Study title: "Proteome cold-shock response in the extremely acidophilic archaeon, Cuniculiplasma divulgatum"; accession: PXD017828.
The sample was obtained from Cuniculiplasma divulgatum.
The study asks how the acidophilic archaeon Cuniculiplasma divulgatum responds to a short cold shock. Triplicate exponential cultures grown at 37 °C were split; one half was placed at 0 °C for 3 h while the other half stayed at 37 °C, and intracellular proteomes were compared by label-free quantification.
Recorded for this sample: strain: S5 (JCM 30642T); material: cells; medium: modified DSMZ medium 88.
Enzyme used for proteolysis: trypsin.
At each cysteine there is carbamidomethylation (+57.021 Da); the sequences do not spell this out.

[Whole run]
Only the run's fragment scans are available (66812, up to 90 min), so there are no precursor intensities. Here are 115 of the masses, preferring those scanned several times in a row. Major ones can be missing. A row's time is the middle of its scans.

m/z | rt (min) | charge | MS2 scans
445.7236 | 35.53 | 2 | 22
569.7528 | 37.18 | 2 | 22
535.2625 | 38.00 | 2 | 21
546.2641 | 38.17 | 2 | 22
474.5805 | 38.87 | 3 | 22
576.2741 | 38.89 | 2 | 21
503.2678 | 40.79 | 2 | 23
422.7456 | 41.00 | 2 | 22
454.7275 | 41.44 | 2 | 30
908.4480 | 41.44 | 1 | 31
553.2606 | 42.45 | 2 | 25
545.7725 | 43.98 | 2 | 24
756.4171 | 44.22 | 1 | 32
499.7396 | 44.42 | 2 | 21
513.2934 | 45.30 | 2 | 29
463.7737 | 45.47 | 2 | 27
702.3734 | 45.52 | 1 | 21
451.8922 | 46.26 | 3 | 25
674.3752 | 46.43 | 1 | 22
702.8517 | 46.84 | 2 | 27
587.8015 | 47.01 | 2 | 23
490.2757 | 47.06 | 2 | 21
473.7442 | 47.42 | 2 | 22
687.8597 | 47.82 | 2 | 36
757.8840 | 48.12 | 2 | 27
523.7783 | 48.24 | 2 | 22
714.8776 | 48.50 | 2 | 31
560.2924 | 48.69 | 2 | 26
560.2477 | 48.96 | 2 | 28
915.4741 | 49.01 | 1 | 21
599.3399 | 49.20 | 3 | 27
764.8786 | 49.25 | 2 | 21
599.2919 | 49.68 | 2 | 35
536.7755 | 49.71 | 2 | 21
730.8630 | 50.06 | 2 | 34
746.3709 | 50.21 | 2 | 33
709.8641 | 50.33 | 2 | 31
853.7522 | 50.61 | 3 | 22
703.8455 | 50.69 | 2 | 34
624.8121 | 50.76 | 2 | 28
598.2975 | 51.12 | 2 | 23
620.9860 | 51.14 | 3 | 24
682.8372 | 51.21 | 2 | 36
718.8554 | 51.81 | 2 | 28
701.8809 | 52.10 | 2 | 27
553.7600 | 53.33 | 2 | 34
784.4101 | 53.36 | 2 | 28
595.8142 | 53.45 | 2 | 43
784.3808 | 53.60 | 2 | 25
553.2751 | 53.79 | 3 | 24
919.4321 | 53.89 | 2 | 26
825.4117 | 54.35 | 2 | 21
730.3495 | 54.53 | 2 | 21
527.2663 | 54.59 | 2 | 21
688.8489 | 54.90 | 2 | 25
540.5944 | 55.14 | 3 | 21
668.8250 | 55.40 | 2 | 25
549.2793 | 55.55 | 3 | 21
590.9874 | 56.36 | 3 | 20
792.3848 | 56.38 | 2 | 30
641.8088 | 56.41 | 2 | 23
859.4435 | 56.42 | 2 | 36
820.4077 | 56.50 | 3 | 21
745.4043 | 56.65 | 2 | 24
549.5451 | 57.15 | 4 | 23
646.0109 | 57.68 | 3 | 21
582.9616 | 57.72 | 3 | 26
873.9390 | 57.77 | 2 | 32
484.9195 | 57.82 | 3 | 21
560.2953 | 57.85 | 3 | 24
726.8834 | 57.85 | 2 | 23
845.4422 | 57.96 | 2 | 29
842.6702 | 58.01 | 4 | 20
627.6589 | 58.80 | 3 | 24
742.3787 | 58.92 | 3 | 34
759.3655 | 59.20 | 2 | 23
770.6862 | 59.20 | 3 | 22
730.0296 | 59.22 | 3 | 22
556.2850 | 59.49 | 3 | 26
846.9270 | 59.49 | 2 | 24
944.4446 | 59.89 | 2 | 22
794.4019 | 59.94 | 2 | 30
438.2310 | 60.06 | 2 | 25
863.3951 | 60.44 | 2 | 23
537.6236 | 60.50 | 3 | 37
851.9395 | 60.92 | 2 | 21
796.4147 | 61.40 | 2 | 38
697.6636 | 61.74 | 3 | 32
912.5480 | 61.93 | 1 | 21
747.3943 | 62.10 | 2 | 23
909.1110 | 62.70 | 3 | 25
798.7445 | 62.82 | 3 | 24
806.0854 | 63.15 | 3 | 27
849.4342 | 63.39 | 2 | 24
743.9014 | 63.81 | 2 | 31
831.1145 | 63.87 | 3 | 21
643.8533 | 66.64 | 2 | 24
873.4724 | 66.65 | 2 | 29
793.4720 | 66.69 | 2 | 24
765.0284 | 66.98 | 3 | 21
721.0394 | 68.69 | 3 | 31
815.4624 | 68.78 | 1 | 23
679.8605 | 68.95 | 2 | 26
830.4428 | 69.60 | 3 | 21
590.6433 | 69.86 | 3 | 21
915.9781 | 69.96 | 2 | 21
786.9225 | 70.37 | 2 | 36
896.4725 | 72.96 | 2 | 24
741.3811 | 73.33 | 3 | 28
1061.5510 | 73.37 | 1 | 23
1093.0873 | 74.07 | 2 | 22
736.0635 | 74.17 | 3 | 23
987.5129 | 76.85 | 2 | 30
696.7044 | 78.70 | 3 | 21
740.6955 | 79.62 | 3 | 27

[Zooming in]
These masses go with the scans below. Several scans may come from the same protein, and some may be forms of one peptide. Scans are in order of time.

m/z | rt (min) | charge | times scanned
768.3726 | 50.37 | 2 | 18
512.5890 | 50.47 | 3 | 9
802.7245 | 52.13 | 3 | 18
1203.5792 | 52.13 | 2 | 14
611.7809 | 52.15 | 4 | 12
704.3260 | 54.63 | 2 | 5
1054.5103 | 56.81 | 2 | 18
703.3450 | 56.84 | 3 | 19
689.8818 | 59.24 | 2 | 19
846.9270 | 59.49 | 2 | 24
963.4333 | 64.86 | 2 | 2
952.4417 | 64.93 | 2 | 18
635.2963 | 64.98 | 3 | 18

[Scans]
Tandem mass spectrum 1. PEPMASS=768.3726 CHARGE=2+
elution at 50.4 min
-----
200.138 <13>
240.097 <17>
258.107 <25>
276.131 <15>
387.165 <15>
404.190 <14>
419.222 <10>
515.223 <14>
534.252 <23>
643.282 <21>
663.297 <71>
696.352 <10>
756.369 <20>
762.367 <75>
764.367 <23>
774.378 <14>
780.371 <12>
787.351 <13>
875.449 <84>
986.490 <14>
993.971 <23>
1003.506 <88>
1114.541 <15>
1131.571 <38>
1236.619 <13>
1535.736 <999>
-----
Shortlist:
* EQFQQLVEDNASK | confident
Source protein: S-adenosylmethionine synthetase (CPM_0006, A0A1N5RYP3)
Peaks accounted for: {"419.222": "y4", "534.252": "y5 +D", "663.297": "y6 +E", "762.367": "y7 +V", "875.449": "y8 +L", "1003.506": "y9 +Q", "1131.571": "y10 +Q", "258.107": "b2 +EQ", "774.378": "b6", "986.490": "y9-NH3", "1114.541": "y10-NH3", "240.097": "b2-H2O", "387.165": "b3-H2O", "515.223": "b4-H2O", "643.282": "b5-H2O", "756.369": "b6-H2O", "1535.736": "precursor", "404.190": "int QFQ"}

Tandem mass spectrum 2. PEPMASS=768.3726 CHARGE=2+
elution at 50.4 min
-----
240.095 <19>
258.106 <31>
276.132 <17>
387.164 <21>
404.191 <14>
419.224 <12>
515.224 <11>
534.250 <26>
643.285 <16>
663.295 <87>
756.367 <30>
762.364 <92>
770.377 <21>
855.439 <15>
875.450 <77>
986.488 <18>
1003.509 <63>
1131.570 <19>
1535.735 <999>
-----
Same precursor as scan 1 and at about the same time. Shared peaks include that scan's b2, y4, y5, y6, y7, y8, y9 and y10.
Shortlist:
* EQFQQLVEDNASK | confident
Source protein: S-adenosylmethionine synthetase (CPM_0006, A0A1N5RYP3)
Peaks accounted for: {"419.224": "y4", "534.250": "y5 +D", "663.295": "y6 +E", "762.364": "y7 +V", "875.450": "y8 +L", "1003.509": "y9 +Q", "1131.570": "y10 +Q", "258.106": "b2 +EQ", "986.488": "y9-NH3", "240.095": "b2-H2O", "387.164": "b3-H2O", "515.224": "b4-H2O", "643.285": "b5-H2O", "756.367": "b6-H2O", "855.439": "b7-H2O", "1535.735": "precursor", "404.191": "int QFQ"}

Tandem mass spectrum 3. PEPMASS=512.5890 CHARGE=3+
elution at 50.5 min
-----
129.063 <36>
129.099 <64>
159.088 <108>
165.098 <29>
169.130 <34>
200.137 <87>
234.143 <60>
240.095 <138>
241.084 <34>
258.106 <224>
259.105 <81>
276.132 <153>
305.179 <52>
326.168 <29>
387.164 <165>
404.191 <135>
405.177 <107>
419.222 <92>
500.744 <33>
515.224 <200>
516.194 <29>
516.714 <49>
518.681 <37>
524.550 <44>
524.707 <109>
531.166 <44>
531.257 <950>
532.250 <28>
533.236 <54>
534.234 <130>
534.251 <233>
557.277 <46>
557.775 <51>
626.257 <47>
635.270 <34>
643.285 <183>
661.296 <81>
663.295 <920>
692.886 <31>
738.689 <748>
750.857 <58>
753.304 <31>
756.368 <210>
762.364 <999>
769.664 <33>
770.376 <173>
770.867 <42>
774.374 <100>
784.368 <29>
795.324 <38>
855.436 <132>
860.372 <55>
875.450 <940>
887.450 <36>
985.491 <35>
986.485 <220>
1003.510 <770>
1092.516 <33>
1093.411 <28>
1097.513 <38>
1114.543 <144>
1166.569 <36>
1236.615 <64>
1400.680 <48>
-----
The same neutral mass as scan 1, in a different charge state and at about the same time. Shared peaks include that scan's b2, b6, y4, y5, y6, y7, y8 and y9.
Shortlist:
* EQFQQLVEDNASK | fairly confident
Source protein: S-adenosylmethionine synthetase (CPM_0006, A0A1N5RYP3)
Peaks accounted for: {"234.143": "y2 +SK", "305.179": "y3 +A", "419.222": "y4 +N", "534.251": "y5 +D", "663.295": "y6 +E", "762.364": "y7 +V", "875.450": "y8 +L", "1003.510": "y9 +Q", "258.106": "b2 +EQ", "405.177": "b3 +F", "533.236": "b4 +Q", "661.296": "b5 +Q", "774.374": "b6 +L", "985.491": "y9-H2O", "986.485": "y9-NH3", "1114.543": "y10-NH3", "557.277": "y10-H2O 2+", "557.775": "y10-NH3 2+", "240.095": "b2-H2O", "241.084": "b2-NH3", "387.164": "b3-H2O", "515.224": "b4-H2O", "643.285": "b5-H2O", "756.368": "b6-H2O", "855.436": "b7-H2O", "276.132": "int QF", "404.191": "int QFQ", "532.250": "int QFQQ"}

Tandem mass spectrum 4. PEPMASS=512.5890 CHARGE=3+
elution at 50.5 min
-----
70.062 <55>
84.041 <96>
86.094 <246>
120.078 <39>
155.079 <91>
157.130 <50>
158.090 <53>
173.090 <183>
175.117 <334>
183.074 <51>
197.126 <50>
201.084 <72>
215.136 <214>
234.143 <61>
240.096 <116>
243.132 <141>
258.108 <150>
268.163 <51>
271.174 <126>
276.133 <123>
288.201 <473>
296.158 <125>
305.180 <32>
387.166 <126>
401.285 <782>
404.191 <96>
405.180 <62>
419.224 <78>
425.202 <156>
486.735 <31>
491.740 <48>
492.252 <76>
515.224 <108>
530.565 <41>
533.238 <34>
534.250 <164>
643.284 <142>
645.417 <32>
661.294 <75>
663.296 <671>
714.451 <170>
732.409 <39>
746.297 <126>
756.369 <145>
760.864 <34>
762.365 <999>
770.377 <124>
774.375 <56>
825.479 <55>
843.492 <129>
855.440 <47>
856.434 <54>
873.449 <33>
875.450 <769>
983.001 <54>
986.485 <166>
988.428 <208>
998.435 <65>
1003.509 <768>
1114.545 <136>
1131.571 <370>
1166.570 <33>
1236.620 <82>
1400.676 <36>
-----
Same precursor as scan 3 and at about the same time. The peaks in common include scan 3's y2, y3, y4, y5, y6, y7, y8 and y9.
Shortlist:
* EQFQQLVEDNASK | fairly confident
Source protein: S-adenosylmethionine synthetase (CPM_0006, A0A1N5RYP3)
Peaks accounted for: {"234.143": "y2 +SK", "305.180": "y3 +A", "419.224": "y4 +N", "534.250": "y5 +D", "663.296": "y6 +E", "762.365": "y7 +V", "875.450": "y8 +L", "1003.509": "y9 +Q", "1131.571": "y10 +Q", "258.108": "b2 +EQ", "405.180": "b3 +F", "533.238": "b4 +Q", "661.294": "b5 +Q", "774.375": "b6 +L", "873.449": "b7 +V", "986.485": "y9-NH3", "1114.545": "y10-NH3", "240.096": "b2-H2O", "387.166": "b3-H2O", "515.224": "b4-H2O", "643.284": "b5-H2O", "756.369": "b6-H2O", "855.440": "b7-H2O", "856.434": "b7-NH3", "276.133": "int QF", "404.191": "int QFQ", "86.094": "imm(L/I)", "120.078": "imm(F)"}

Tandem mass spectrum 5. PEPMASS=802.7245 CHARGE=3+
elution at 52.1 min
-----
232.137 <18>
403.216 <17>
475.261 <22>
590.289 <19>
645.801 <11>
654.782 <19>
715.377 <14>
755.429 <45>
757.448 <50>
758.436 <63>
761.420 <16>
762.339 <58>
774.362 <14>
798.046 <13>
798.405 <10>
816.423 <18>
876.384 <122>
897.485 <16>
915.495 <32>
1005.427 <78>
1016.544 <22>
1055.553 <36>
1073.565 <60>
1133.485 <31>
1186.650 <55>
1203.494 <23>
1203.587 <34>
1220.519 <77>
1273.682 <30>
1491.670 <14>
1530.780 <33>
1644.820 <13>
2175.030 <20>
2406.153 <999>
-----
Shortlist:
* ITSHYLTVTGLSQENGDDGSVGR | confident
Source protein: S-adenosylmethionine synthetase (CPM_0006, A0A1N5RYP3)
Peaks accounted for: {"232.137": "y2 +GR", "475.261": "y5 +GSV", "590.289": "y6 +D", "762.339": "y8 +GD", "876.384": "y9 +N", "1005.427": "y10 +E", "1133.485": "y11 +Q", "1220.519": "y12 +S", "1491.670": "y15 +TGL", "715.377": "b6", "816.423": "b7 +T", "915.495": "b8 +V", "1016.544": "b9 +T", "1073.565": "b10 +G", "1186.650": "b11 +L", "1273.682": "b12 +S", "1530.780": "b14 +QE", "1644.820": "b15 +N", "2175.030": "b21", "1203.494": "y12-NH3", "897.485": "b8-H2O", "1055.553": "b10-H2O", "1203.587": "precursor 2+", "2406.153": "precursor"}

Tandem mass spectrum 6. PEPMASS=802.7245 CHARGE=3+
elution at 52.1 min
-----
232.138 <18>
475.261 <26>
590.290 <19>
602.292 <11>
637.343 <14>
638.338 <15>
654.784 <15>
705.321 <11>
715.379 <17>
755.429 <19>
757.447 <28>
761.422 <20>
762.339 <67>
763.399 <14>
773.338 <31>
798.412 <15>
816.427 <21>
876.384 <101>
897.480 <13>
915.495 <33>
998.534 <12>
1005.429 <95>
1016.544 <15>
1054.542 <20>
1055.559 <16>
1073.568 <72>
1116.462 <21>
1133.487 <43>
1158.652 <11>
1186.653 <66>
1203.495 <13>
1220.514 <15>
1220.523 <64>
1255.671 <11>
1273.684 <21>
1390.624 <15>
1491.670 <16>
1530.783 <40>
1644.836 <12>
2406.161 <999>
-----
Same precursor as scan 5 and at about the same time. Shared peaks include that scan's y5, y6, y8, y9, y10, y11, y12 and y15.
Shortlist:
* ITSHYLTVTGLSQENGDDGSVGR | confident
Source protein: S-adenosylmethionine synthetase (CPM_0006, A0A1N5RYP3)
Peaks accounted for: {"232.138": "y2 +GR", "475.261": "y5 +GSV", "590.290": "y6 +D", "705.321": "y7 +D", "762.339": "y8 +G", "876.384": "y9 +N", "1005.429": "y10 +E", "1133.487": "y11 +Q", "1220.514": "y12 +S", "1390.624": "y14 +GL", "1491.670": "y15 +T", "602.292": "b5", "715.379": "b6 +L", "816.427": "b7 +T", "915.495": "b8 +V", "1016.544": "b9 +T", "1073.568": "b10 +G", "1186.653": "b11 +L", "1273.684": "b12 +S", "637.343": "b12 2+", "1530.783": "b14 +QE", "1644.836": "b15 +N", "1116.462": "y11-NH3", "1203.495": "y12-NH3", "798.412": "b7-H2O", "897.480": "b8-H2O", "998.534": "b9-H2O", "1055.559": "b10-H2O", "1255.671": "b12-H2O", "1158.652": "a11", "2406.161": "precursor"}

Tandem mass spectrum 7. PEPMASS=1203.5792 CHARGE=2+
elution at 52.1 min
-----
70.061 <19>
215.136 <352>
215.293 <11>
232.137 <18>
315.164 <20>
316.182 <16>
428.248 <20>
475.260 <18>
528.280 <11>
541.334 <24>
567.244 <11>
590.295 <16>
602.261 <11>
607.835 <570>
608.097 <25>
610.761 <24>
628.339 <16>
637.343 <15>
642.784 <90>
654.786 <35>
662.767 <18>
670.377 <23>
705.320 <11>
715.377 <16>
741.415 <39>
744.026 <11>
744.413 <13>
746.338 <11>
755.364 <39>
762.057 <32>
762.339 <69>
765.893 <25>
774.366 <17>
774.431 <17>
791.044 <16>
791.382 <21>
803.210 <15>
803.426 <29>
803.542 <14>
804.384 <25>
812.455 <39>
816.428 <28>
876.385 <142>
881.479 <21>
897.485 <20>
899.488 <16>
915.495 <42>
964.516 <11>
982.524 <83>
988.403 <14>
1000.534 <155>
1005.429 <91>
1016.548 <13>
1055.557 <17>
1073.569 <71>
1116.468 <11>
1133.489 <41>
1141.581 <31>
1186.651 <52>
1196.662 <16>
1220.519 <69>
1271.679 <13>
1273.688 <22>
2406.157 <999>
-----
The same neutral mass as scan 5, at another charge and at about the same time. Recurring here: scan 5's y2, y5, y6, y8, y9, y10, y11 and y12.
Shortlist:
* ITSHYLTVTGLSQENGDDGSVGR | confident
Source protein: S-adenosylmethionine synthetase (CPM_0006, A0A1N5RYP3)
Peaks accounted for: {"232.137": "y2 +GR", "475.260": "y5 +GSV", "590.295": "y6 +D", "705.320": "y7 +D", "762.339": "y8 +G", "876.385": "y9 +N", "1005.429": "y10 +E", "1133.489": "y11 +Q", "567.244": "y11 2+", "1220.519": "y12 +S", "610.761": "y12 2+", "746.338": "y15 2+ +TGL", "215.136": "b2 +IT", "715.377": "b6", "816.428": "b7 +T", "915.495": "b8 +V", "1016.548": "b9 +T", "1073.569": "b10 +G", "1186.651": "b11 +L", "1273.688": "b12 +S", "637.343": "b12 2+", "765.893": "b14 2+ +QE", "988.403": "y10-NH3", "1116.468": "y11-NH3", "897.485": "b8-H2O", "1055.557": "b10-H2O", "628.339": "b12-H2O 2+", "2406.157": "precursor"}

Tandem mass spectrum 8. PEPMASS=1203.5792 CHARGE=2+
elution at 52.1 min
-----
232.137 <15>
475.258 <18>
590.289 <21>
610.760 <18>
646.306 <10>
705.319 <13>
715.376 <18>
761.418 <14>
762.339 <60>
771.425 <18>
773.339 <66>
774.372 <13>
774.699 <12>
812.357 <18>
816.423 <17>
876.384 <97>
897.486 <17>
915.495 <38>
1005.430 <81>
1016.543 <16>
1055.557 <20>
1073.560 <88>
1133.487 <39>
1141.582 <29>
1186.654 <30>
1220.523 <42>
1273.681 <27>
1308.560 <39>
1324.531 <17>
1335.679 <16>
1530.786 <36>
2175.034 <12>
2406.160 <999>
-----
Same precursor as scan 7 and at about the same time. Recurring here: that scan's y6, y7, y8, y9, y10, y11, y12 and y12 2+.
Shortlist:
* ITSHYLTVTGLSQENGDDGSVGR | confident
Source protein: S-adenosylmethionine synthetase (CPM_0006, A0A1N5RYP3)
Peaks accounted for: {"232.137": "y2 +GR", "475.258": "y5 +GSV", "590.289": "y6 +D", "705.319": "y7 +D", "762.339": "y8 +G", "876.384": "y9 +N", "1005.430": "y10 +E", "1133.487": "y11 +Q", "1220.523": "y12 +S", "610.760": "y12 2+", "715.376": "b6", "816.423": "b7 +T", "915.495": "b8 +V", "1016.543": "b9 +T", "1073.560": "b10 +G", "1186.654": "b11 +L", "1273.681": "b12 +S", "1530.786": "b14 +QE", "2175.034": "b21", "897.486": "b8-H2O", "1055.557": "b10-H2O", "2406.160": "precursor"}

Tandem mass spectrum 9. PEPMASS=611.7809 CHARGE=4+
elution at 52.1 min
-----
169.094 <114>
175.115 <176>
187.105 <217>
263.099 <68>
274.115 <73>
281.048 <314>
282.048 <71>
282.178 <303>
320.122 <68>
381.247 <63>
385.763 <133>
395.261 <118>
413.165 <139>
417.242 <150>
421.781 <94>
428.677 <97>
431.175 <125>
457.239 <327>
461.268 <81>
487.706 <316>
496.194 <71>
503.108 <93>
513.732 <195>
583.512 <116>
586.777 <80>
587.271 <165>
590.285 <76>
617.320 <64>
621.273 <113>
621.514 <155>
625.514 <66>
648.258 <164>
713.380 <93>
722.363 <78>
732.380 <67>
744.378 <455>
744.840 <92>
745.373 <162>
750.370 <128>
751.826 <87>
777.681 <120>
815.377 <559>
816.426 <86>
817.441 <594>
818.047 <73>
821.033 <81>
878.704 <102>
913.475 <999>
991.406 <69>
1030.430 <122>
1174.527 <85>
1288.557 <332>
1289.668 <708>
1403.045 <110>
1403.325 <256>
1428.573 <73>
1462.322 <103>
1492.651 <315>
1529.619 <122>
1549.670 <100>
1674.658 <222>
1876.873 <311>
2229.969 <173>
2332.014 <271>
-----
Shortlist:
* ITSHYLTVTGLSQENGDDGSVGR and a calcium ion in place of two protons (+37.947 Da), position not fixed by the fragments | tentative
Source protein: S-adenosylmethionine synthetase (CPM_0006, A0A1N5RYP3), if the peptide is right
Peaks accounted for: {"590.285": "y6", "1428.573": "y14", "1529.619": "y15 +T", "2229.969": "y21", "777.681": "y22 3+ +T", "583.512": "y22 4+", "816.426": "b7", "815.377": "precursor 3+"}

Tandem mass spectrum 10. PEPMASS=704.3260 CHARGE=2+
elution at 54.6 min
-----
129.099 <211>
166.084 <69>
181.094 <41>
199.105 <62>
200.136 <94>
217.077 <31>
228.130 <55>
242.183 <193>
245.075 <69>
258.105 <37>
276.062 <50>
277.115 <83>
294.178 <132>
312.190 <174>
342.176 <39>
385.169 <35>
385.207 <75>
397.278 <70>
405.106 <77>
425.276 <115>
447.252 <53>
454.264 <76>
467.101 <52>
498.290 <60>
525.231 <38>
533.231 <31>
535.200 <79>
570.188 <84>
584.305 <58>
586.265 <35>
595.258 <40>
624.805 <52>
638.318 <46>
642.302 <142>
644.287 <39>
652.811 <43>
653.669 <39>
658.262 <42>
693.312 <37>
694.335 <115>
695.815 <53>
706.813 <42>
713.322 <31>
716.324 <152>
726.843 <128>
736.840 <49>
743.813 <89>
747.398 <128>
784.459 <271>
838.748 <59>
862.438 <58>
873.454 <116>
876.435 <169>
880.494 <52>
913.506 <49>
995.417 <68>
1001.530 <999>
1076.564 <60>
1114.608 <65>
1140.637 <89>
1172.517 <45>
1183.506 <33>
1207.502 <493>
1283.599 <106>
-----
Shortlist: unknown

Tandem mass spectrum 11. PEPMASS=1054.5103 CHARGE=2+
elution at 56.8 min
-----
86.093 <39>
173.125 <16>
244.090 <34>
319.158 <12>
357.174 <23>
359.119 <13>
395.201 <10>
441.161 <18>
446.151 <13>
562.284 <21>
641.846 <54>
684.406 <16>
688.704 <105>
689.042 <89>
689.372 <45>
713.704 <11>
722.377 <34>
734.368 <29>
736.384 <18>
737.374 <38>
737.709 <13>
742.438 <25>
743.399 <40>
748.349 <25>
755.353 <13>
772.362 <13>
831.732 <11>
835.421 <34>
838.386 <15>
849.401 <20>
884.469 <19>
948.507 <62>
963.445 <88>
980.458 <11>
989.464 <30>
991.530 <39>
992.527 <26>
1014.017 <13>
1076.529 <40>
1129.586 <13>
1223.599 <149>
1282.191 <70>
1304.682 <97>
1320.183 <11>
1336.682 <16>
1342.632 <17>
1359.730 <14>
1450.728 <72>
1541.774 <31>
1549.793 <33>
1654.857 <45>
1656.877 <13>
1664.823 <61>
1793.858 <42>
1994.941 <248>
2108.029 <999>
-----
Shortlist:
* ISNEDVNIFINTADKDGDK | confident
Source protein: S-adenosylmethionine synthetase (CPM_0006, A0A1N5RYP3)
Peaks accounted for: {"562.284": "y5", "748.349": "y7 +AD", "849.401": "y8 +T", "963.445": "y9 +N", "1076.529": "y10 +I", "1223.599": "y11 +F", "1336.682": "y12 +I", "1450.728": "y13 +N", "1549.793": "y14 +V", "1664.823": "y15 +D", "1793.858": "y16 +E", "1994.941": "y18 +SN", "989.464": "y18-NH3 2+", "2108.029": "precursor", "359.119": "int NED", "446.151": "int SNED"}

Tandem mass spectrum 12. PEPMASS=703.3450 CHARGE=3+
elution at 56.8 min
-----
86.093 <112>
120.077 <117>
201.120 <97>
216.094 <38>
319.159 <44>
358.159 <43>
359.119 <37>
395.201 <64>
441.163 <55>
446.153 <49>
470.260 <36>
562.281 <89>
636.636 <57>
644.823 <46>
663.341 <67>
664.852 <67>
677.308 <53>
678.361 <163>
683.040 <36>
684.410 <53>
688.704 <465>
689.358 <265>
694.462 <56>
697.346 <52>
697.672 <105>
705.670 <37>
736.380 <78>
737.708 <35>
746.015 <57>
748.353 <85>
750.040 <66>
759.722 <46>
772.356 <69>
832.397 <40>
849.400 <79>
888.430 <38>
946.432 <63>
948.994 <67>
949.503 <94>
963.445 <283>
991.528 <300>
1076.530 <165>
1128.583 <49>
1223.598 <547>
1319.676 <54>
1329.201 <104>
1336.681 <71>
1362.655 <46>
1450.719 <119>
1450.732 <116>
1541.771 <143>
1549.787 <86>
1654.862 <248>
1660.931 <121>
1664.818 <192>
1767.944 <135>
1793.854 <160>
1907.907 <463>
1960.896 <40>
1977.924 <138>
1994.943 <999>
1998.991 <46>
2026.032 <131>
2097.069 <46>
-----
Same neutral mass as scan 11, at another charge and at about the same time. Recurring here: that scan's y10, y11, y12, y13, y14, y15, y16 and y18.
Shortlist:
* ISNEDVNIFINTADKDGDK | confident
Source protein: S-adenosylmethionine synthetase (CPM_0006, A0A1N5RYP3)
Peaks accounted for: {"319.159": "y3 +GDK", "562.281": "y5 +KD", "677.308": "y6 +D", "748.353": "y7 +A", "849.400": "y8 +T", "963.445": "y9 +N", "1076.530": "y10 +I", "1223.598": "y11 +F", "1336.681": "y12 +I", "1450.719": "y13 +N", "1549.787": "y14 +V", "1664.818": "y15 +D", "1793.854": "y16 +E", "1907.907": "y17 +N", "636.636": "y17 3+", "1994.943": "y18 +S", "201.120": "b2 +IS", "772.356": "b7", "888.430": "y16-H2O 2+", "1977.924": "y18-NH3", "697.346": "precursor-H2O 3+", "697.672": "precursor-NH3 3+", "359.119": "int NED", "446.153": "int SNED"}

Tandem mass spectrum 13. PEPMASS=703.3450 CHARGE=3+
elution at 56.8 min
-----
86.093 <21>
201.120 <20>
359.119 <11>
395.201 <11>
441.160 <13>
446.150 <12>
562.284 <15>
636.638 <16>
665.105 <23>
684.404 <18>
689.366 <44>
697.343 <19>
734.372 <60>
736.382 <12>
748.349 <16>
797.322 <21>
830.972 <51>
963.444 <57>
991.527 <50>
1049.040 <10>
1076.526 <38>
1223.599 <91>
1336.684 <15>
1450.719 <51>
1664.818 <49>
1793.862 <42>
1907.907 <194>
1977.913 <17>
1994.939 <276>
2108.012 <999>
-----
Same precursor as scan 12 and at about the same time. Shared peaks include scan 12's y11, y12, y13, y15, y16, y17, y17 3+ and y18.
Shortlist:
* ISNEDVNIFINTADKDGDK | confident
Source protein: S-adenosylmethionine synthetase (CPM_0006, A0A1N5RYP3)
Peaks accounted for: {"562.284": "y5", "748.349": "y7 +AD", "963.444": "y9 +NT", "1076.526": "y10 +I", "1223.599": "y11 +F", "1336.684": "y12 +I", "1450.719": "y13 +N", "1664.818": "y15 +DV", "1793.862": "y16 +E", "1907.907": "y17 +N", "636.638": "y17 3+", "1994.939": "y18 +S", "1977.913": "y18-NH3", "697.343": "precursor-H2O 3+", "2108.012": "precursor", "359.119": "int NED", "446.150": "int SNED"}

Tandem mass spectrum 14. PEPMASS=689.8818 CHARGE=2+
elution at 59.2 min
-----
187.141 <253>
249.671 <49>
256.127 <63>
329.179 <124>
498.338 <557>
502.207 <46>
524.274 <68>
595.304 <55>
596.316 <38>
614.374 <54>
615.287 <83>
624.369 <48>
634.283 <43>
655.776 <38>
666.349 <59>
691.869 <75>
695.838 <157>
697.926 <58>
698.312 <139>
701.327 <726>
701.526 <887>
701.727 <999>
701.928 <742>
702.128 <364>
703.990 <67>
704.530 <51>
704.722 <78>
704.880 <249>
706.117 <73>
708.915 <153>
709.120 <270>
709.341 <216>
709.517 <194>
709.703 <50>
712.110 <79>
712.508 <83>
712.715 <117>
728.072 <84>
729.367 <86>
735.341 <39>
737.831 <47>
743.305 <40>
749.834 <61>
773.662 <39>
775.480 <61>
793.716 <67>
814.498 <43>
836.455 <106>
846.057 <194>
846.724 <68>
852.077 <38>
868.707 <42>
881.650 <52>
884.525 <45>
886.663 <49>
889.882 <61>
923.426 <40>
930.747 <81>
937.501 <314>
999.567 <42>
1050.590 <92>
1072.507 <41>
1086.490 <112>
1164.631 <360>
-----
Shortlist:
* TINLTVAAAYVDK | confident
Source protein: S-adenosylmethionine synthetase (CPM_0006, A0A1N5RYP3)
Peaks accounted for: {"524.274": "y4", "595.304": "y5 +A", "666.349": "y6 +A", "836.455": "y8 +VA", "937.501": "y9 +T", "1050.590": "y10 +L", "1164.631": "y11 +N", "329.179": "b3 +TIN", "624.369": "b6-H2O"}

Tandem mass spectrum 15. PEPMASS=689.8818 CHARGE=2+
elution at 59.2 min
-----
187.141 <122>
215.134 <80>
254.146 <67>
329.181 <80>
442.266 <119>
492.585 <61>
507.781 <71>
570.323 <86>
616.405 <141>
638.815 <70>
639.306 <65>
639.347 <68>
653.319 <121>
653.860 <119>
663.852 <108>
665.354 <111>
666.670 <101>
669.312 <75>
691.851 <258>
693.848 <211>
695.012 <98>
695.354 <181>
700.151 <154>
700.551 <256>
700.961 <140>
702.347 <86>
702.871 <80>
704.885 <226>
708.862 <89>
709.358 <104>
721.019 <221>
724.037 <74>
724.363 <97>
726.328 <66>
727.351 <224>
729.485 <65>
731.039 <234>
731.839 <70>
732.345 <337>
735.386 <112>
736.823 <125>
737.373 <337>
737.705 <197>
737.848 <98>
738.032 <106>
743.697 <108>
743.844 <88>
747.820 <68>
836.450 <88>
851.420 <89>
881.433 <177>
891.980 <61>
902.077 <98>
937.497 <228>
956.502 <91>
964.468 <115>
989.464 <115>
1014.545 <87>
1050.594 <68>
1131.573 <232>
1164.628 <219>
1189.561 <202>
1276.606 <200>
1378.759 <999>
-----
Same precursor as scan 14 and at about the same time. The peaks in common include scan 14's b3, y8, y9, y10 and y11.
Shortlist:
* TINLTVAAAYVDK | fairly confident
Source protein: S-adenosylmethionine synthetase (CPM_0006, A0A1N5RYP3)
Peaks accounted for: {"737.373": "y7", "836.450": "y8 +V", "937.497": "y9 +T", "1050.594": "y10 +L", "1164.628": "y11 +N", "639.347": "y12 2+ +I", "329.181": "b3 +TIN", "442.266": "b4 +L", "187.141": "a2", "1378.759": "precursor"}

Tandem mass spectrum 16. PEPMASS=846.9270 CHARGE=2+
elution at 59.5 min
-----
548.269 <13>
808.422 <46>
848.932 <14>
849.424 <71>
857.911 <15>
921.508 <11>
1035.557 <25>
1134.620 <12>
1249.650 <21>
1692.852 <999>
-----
Compared with scan 11, this peptide measures about 415.17 Da lighter. Shifted by that mass: that scan's y9 to 548.269 (y5 here), y11 to 808.422 (y7 here), y12 to 921.508 (y8 here), y13 to 1035.557 (y9 here), y14 to 1134.620 (y10 here).
Shortlist:
* ISNEDVNIFINTADK | fairly confident
Source protein: S-adenosylmethionine synthetase (CPM_0006, A0A1N5RYP3)
Peaks accounted for: {"548.269": "y5", "808.422": "y7 +FI", "921.508": "y8 +I", "1035.557": "y9 +N", "1134.620": "y10 +V", "1249.650": "y11 +D", "1692.852": "precursor"}

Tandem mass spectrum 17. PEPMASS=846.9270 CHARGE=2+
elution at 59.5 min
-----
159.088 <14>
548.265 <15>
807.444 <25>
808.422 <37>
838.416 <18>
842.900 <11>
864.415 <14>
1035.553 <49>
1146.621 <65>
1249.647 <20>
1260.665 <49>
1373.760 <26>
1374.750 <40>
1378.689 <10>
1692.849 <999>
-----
Same precursor as scan 16 and at about the same time. The peaks in common include that scan's y5, y7, y9 and y11.
Shortlist:
* ISNEDVNIFINTADK | fairly confident
Source protein: S-adenosylmethionine synthetase (CPM_0006, A0A1N5RYP3)
Peaks accounted for: {"548.265": "y5", "808.422": "y7 +FI", "1035.553": "y9 +NI", "1249.647": "y11 +DV", "1378.689": "y12 +E", "838.416": "precursor-NH3 2+", "1692.849": "precursor"}

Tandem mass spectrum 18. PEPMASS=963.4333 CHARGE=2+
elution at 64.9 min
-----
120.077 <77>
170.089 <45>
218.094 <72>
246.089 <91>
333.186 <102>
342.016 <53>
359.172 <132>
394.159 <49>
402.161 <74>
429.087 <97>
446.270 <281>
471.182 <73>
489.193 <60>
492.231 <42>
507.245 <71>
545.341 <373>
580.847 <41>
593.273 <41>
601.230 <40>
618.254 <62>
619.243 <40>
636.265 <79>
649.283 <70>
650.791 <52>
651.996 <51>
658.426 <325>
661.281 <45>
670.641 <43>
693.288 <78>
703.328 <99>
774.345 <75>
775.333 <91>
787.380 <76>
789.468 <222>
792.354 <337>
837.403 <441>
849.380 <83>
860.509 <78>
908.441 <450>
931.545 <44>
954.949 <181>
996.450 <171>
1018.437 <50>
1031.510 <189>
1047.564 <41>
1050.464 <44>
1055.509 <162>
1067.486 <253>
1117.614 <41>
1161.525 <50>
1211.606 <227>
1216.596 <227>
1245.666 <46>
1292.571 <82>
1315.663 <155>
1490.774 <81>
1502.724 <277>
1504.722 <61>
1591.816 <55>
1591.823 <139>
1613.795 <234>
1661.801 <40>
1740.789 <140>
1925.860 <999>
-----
Shortlist: no confident match

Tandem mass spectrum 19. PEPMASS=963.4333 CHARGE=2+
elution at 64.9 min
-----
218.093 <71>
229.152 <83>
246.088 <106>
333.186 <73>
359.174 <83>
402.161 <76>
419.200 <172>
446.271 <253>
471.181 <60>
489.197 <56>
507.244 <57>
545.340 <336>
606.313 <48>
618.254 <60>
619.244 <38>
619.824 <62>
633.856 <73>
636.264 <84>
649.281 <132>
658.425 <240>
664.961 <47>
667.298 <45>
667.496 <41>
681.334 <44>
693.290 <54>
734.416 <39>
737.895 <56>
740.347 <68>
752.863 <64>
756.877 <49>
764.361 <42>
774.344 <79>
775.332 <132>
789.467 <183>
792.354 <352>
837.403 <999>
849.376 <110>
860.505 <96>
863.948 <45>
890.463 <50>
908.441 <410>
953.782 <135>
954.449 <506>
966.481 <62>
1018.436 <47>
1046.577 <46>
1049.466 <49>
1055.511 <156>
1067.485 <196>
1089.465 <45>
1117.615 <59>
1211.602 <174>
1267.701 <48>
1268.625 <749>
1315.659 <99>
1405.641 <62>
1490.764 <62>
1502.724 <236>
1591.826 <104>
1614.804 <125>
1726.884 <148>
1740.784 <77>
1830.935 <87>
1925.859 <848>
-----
Shortlist: unassigned

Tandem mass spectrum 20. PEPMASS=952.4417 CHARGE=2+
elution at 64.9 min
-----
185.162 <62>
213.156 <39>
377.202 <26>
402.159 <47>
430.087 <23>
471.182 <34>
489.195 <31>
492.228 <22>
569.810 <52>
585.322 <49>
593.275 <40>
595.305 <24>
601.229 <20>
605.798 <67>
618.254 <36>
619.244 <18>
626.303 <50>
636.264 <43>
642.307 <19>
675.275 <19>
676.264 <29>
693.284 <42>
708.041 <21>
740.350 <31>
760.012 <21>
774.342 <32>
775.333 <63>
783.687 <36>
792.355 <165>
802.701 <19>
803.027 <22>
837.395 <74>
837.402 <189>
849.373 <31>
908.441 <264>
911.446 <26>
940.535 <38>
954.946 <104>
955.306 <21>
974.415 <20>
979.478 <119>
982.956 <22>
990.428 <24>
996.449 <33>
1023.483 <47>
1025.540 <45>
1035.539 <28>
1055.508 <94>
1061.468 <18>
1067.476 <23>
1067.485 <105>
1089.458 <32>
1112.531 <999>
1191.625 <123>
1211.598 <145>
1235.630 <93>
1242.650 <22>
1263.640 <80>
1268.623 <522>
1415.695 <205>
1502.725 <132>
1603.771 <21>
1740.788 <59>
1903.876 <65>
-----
Shortlist:
* ANDTSFGVGFAPFTDTEK | confident
Source protein: S-adenosylmethionine synthetase (CPM_0006, A0A1N5RYP3)
Peaks accounted for: {"377.202": "y3 +TEK", "492.228": "y4 +D", "593.275": "y5 +T", "740.350": "y6 +F", "837.402": "y7 +P", "908.441": "y8 +A", "1055.508": "y9 +F", "1112.531": "y10 +G", "1211.598": "y11 +V", "1268.623": "y12 +G", "1415.695": "y13 +F", "1502.725": "y14 +S", "1603.771": "y15 +T", "402.159": "b4", "489.195": "b5 +S", "636.264": "b6 +F", "693.284": "b7 +G", "792.355": "b8 +V", "849.373": "b9 +G", "996.449": "b10 +F", "1067.476": "b11 +A", "626.303": "y12-NH3 2+", "471.182": "b5-H2O", "618.254": "b6-H2O", "619.244": "b6-NH3", "675.275": "b7-H2O", "676.264": "b7-NH3", "774.342": "b8-H2O", "775.333": "b8-NH3", "1903.876": "precursor"}

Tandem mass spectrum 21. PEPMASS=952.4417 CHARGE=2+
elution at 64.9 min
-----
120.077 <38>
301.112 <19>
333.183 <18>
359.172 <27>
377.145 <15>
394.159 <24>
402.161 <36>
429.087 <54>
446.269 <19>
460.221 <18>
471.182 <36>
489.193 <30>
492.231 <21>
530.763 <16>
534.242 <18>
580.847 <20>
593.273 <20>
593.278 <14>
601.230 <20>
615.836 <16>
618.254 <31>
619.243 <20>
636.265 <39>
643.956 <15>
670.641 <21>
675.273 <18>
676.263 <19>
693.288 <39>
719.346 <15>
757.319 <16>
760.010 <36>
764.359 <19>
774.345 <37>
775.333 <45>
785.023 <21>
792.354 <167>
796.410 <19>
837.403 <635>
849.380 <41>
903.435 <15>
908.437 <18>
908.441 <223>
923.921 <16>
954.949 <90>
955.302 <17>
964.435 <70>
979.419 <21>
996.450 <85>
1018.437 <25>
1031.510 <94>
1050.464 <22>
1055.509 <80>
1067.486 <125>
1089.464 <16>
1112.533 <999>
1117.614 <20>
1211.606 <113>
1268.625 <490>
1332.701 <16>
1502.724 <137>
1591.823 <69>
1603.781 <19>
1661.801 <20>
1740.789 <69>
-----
The same precursor as scan 20 and at about the same time. Recurring here: that scan's y7, y8, y9, y10, y11, y12, y14 and y15.
Shortlist:
* ANDTSFGVGFAPFTDTEK | confident
Source protein: S-adenosylmethionine synthetase (CPM_0006, A0A1N5RYP3)
Peaks accounted for: {"492.231": "y4", "593.278": "y5 +T", "837.403": "y7 +PF", "908.437": "y8 +A", "1055.509": "y9 +F", "1112.533": "y10 +G", "1211.606": "y11 +V", "1268.625": "y12 +G", "1502.724": "y14 +SF", "1603.781": "y15 +T", "301.112": "b3 +AND", "402.161": "b4 +T", "489.193": "b5 +S", "636.265": "b6 +F", "693.288": "b7 +G", "792.354": "b8 +V", "849.380": "b9 +G", "996.450": "b10 +F", "1067.486": "b11 +A", "471.182": "b5-H2O", "618.254": "b6-H2O", "619.243": "b6-NH3", "675.273": "b7-H2O", "676.263": "b7-NH3", "774.345": "b8-H2O", "775.333": "b8-NH3", "979.419": "b10-NH3", "1050.464": "b11-NH3", "764.359": "a8"}

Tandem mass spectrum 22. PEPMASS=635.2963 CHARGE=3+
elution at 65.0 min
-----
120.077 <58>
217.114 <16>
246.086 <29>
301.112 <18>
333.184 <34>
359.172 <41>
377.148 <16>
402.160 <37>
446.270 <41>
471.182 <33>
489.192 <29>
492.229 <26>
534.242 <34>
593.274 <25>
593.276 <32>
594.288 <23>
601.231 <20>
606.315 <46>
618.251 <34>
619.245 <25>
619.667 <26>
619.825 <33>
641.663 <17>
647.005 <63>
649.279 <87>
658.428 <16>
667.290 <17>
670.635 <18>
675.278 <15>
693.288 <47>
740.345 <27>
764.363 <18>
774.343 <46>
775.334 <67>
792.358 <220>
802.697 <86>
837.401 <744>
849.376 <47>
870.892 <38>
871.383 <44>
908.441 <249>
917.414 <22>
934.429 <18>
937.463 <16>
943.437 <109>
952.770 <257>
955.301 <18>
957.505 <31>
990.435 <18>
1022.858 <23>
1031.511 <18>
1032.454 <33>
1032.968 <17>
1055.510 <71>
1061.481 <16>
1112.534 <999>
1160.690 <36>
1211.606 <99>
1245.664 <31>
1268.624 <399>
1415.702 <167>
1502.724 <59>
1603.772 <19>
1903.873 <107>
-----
Same neutral mass as scan 20, in a different charge state and at about the same time. Recurring here: scan 20's y8, y9, y10, y11, y12, y13, y14 and y15.
Shortlist:
* ANDTSFGVGFAPFTDTEK | confident
Source protein: S-adenosylmethionine synthetase (CPM_0006, A0A1N5RYP3)
Peaks accounted for: {"492.229": "y4", "593.276": "y5 +T", "740.345": "y6 +F", "837.401": "y7 +P", "908.441": "y8 +A", "1055.510": "y9 +F", "1112.534": "y10 +G", "1211.606": "y11 +V", "1268.624": "y12 +G", "1415.702": "y13 +F", "1502.724": "y14 +S", "1603.772": "y15 +T", "301.112": "b3 +AND", "402.160": "b4 +T", "489.192": "b5 +S", "693.288": "b7 +FG", "792.358": "b8 +V", "849.376": "b9 +G", "471.182": "b5-H2O", "618.251": "b6-H2O", "619.245": "b6-NH3", "675.278": "b7-H2O", "774.343": "b8-H2O", "775.334": "b8-NH3", "764.363": "a8", "1903.873": "precursor"}

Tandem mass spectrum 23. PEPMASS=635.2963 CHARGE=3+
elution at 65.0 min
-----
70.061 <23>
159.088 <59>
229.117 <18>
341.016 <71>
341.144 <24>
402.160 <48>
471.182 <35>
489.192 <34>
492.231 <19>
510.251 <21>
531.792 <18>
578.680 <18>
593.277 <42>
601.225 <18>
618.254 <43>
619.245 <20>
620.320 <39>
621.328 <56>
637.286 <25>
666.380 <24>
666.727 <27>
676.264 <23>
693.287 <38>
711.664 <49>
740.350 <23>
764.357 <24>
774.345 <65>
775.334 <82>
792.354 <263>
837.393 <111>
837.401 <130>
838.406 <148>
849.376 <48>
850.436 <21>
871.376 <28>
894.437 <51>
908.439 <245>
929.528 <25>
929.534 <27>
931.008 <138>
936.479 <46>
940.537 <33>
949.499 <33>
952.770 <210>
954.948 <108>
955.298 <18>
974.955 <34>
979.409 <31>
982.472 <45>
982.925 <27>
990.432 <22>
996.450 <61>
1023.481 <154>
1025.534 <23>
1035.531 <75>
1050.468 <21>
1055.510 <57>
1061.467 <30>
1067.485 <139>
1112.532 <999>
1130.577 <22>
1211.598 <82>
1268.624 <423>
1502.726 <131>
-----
The same precursor as scan 22 and at about the same time. Shared peaks include scan 22's y6, y7, y8, y9, y10, y11, y12 and y14.
Shortlist:
* ANDTSFGVGFAPFTDTEK | confident
Source protein: S-adenosylmethionine synthetase (CPM_0006, A0A1N5RYP3)
Peaks accounted for: {"492.231": "y4", "593.277": "y5 +T", "740.350": "y6 +F", "837.401": "y7 +P", "908.439": "y8 +A", "1055.510": "y9 +F", "1112.532": "y10 +G", "1211.598": "y11 +V", "1268.624": "y12 +G", "1502.726": "y14 +SF", "402.160": "b4", "489.192": "b5 +S", "693.287": "b7 +FG", "792.354": "b8 +V", "849.376": "b9 +G", "996.450": "b10 +F", "1067.485": "b11 +A", "471.182": "b5-H2O", "618.254": "b6-H2O", "619.245": "b6-NH3", "676.264": "b7-NH3", "774.345": "b8-H2O", "775.334": "b8-NH3", "979.409": "b10-NH3", "1050.468": "b11-NH3", "764.357": "a8"}

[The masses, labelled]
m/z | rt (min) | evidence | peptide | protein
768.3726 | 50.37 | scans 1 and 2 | EQFQQLVEDNASK | S-adenosylmethionine synthetase (A0A1N5RYP3)
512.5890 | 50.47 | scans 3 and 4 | EQFQQLVEDNASK | S-adenosylmethionine synthetase (A0A1N5RYP3)
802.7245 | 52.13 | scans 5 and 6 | ITSHYLTVTGLSQENGDDGSVGR | S-adenosylmethionine synthetase (A0A1N5RYP3)
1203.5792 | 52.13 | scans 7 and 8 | ITSHYLTVTGLSQENGDDGSVGR | S-adenosylmethionine synthetase (A0A1N5RYP3)
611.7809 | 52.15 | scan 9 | ITSHYLTVTGLSQENGDDGSVGR + a calcium ion in place of two protons (+37.947 Da) (site open) (only a guess) | S-adenosylmethionine synthetase (A0A1N5RYP3), if the peptide is right
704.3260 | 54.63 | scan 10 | unknown | -
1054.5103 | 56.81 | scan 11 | ISNEDVNIFINTADKDGDK | S-adenosylmethionine synthetase (A0A1N5RYP3)
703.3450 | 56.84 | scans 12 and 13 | ISNEDVNIFINTADKDGDK | S-adenosylmethionine synthetase (A0A1N5RYP3)
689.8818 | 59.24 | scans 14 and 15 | TINLTVAAAYVDK | S-adenosylmethionine synthetase (A0A1N5RYP3)
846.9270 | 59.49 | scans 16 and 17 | ISNEDVNIFINTADK | S-adenosylmethionine synthetase (A0A1N5RYP3)
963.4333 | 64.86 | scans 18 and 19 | unknown | -
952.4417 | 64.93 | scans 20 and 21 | ANDTSFGVGFAPFTDTEK | S-adenosylmethionine synthetase (A0A1N5RYP3)
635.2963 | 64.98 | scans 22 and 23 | ANDTSFGVGFAPFTDTEK | S-adenosylmethionine synthetase (A0A1N5RYP3)

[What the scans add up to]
- Scans 1, 2, 3, 4, 5, 6, 7, 8, 11, 12, 13, 14, 15, 16, 17, 20, 21, 22 and 23: 6 peptides of S-adenosylmethionine synthetase (CPM_0006, A0A1N5RYP3). These scans cover residues 153-170, 204-216 and 229-283 of its 400 residues. Scan 9 may belong here too.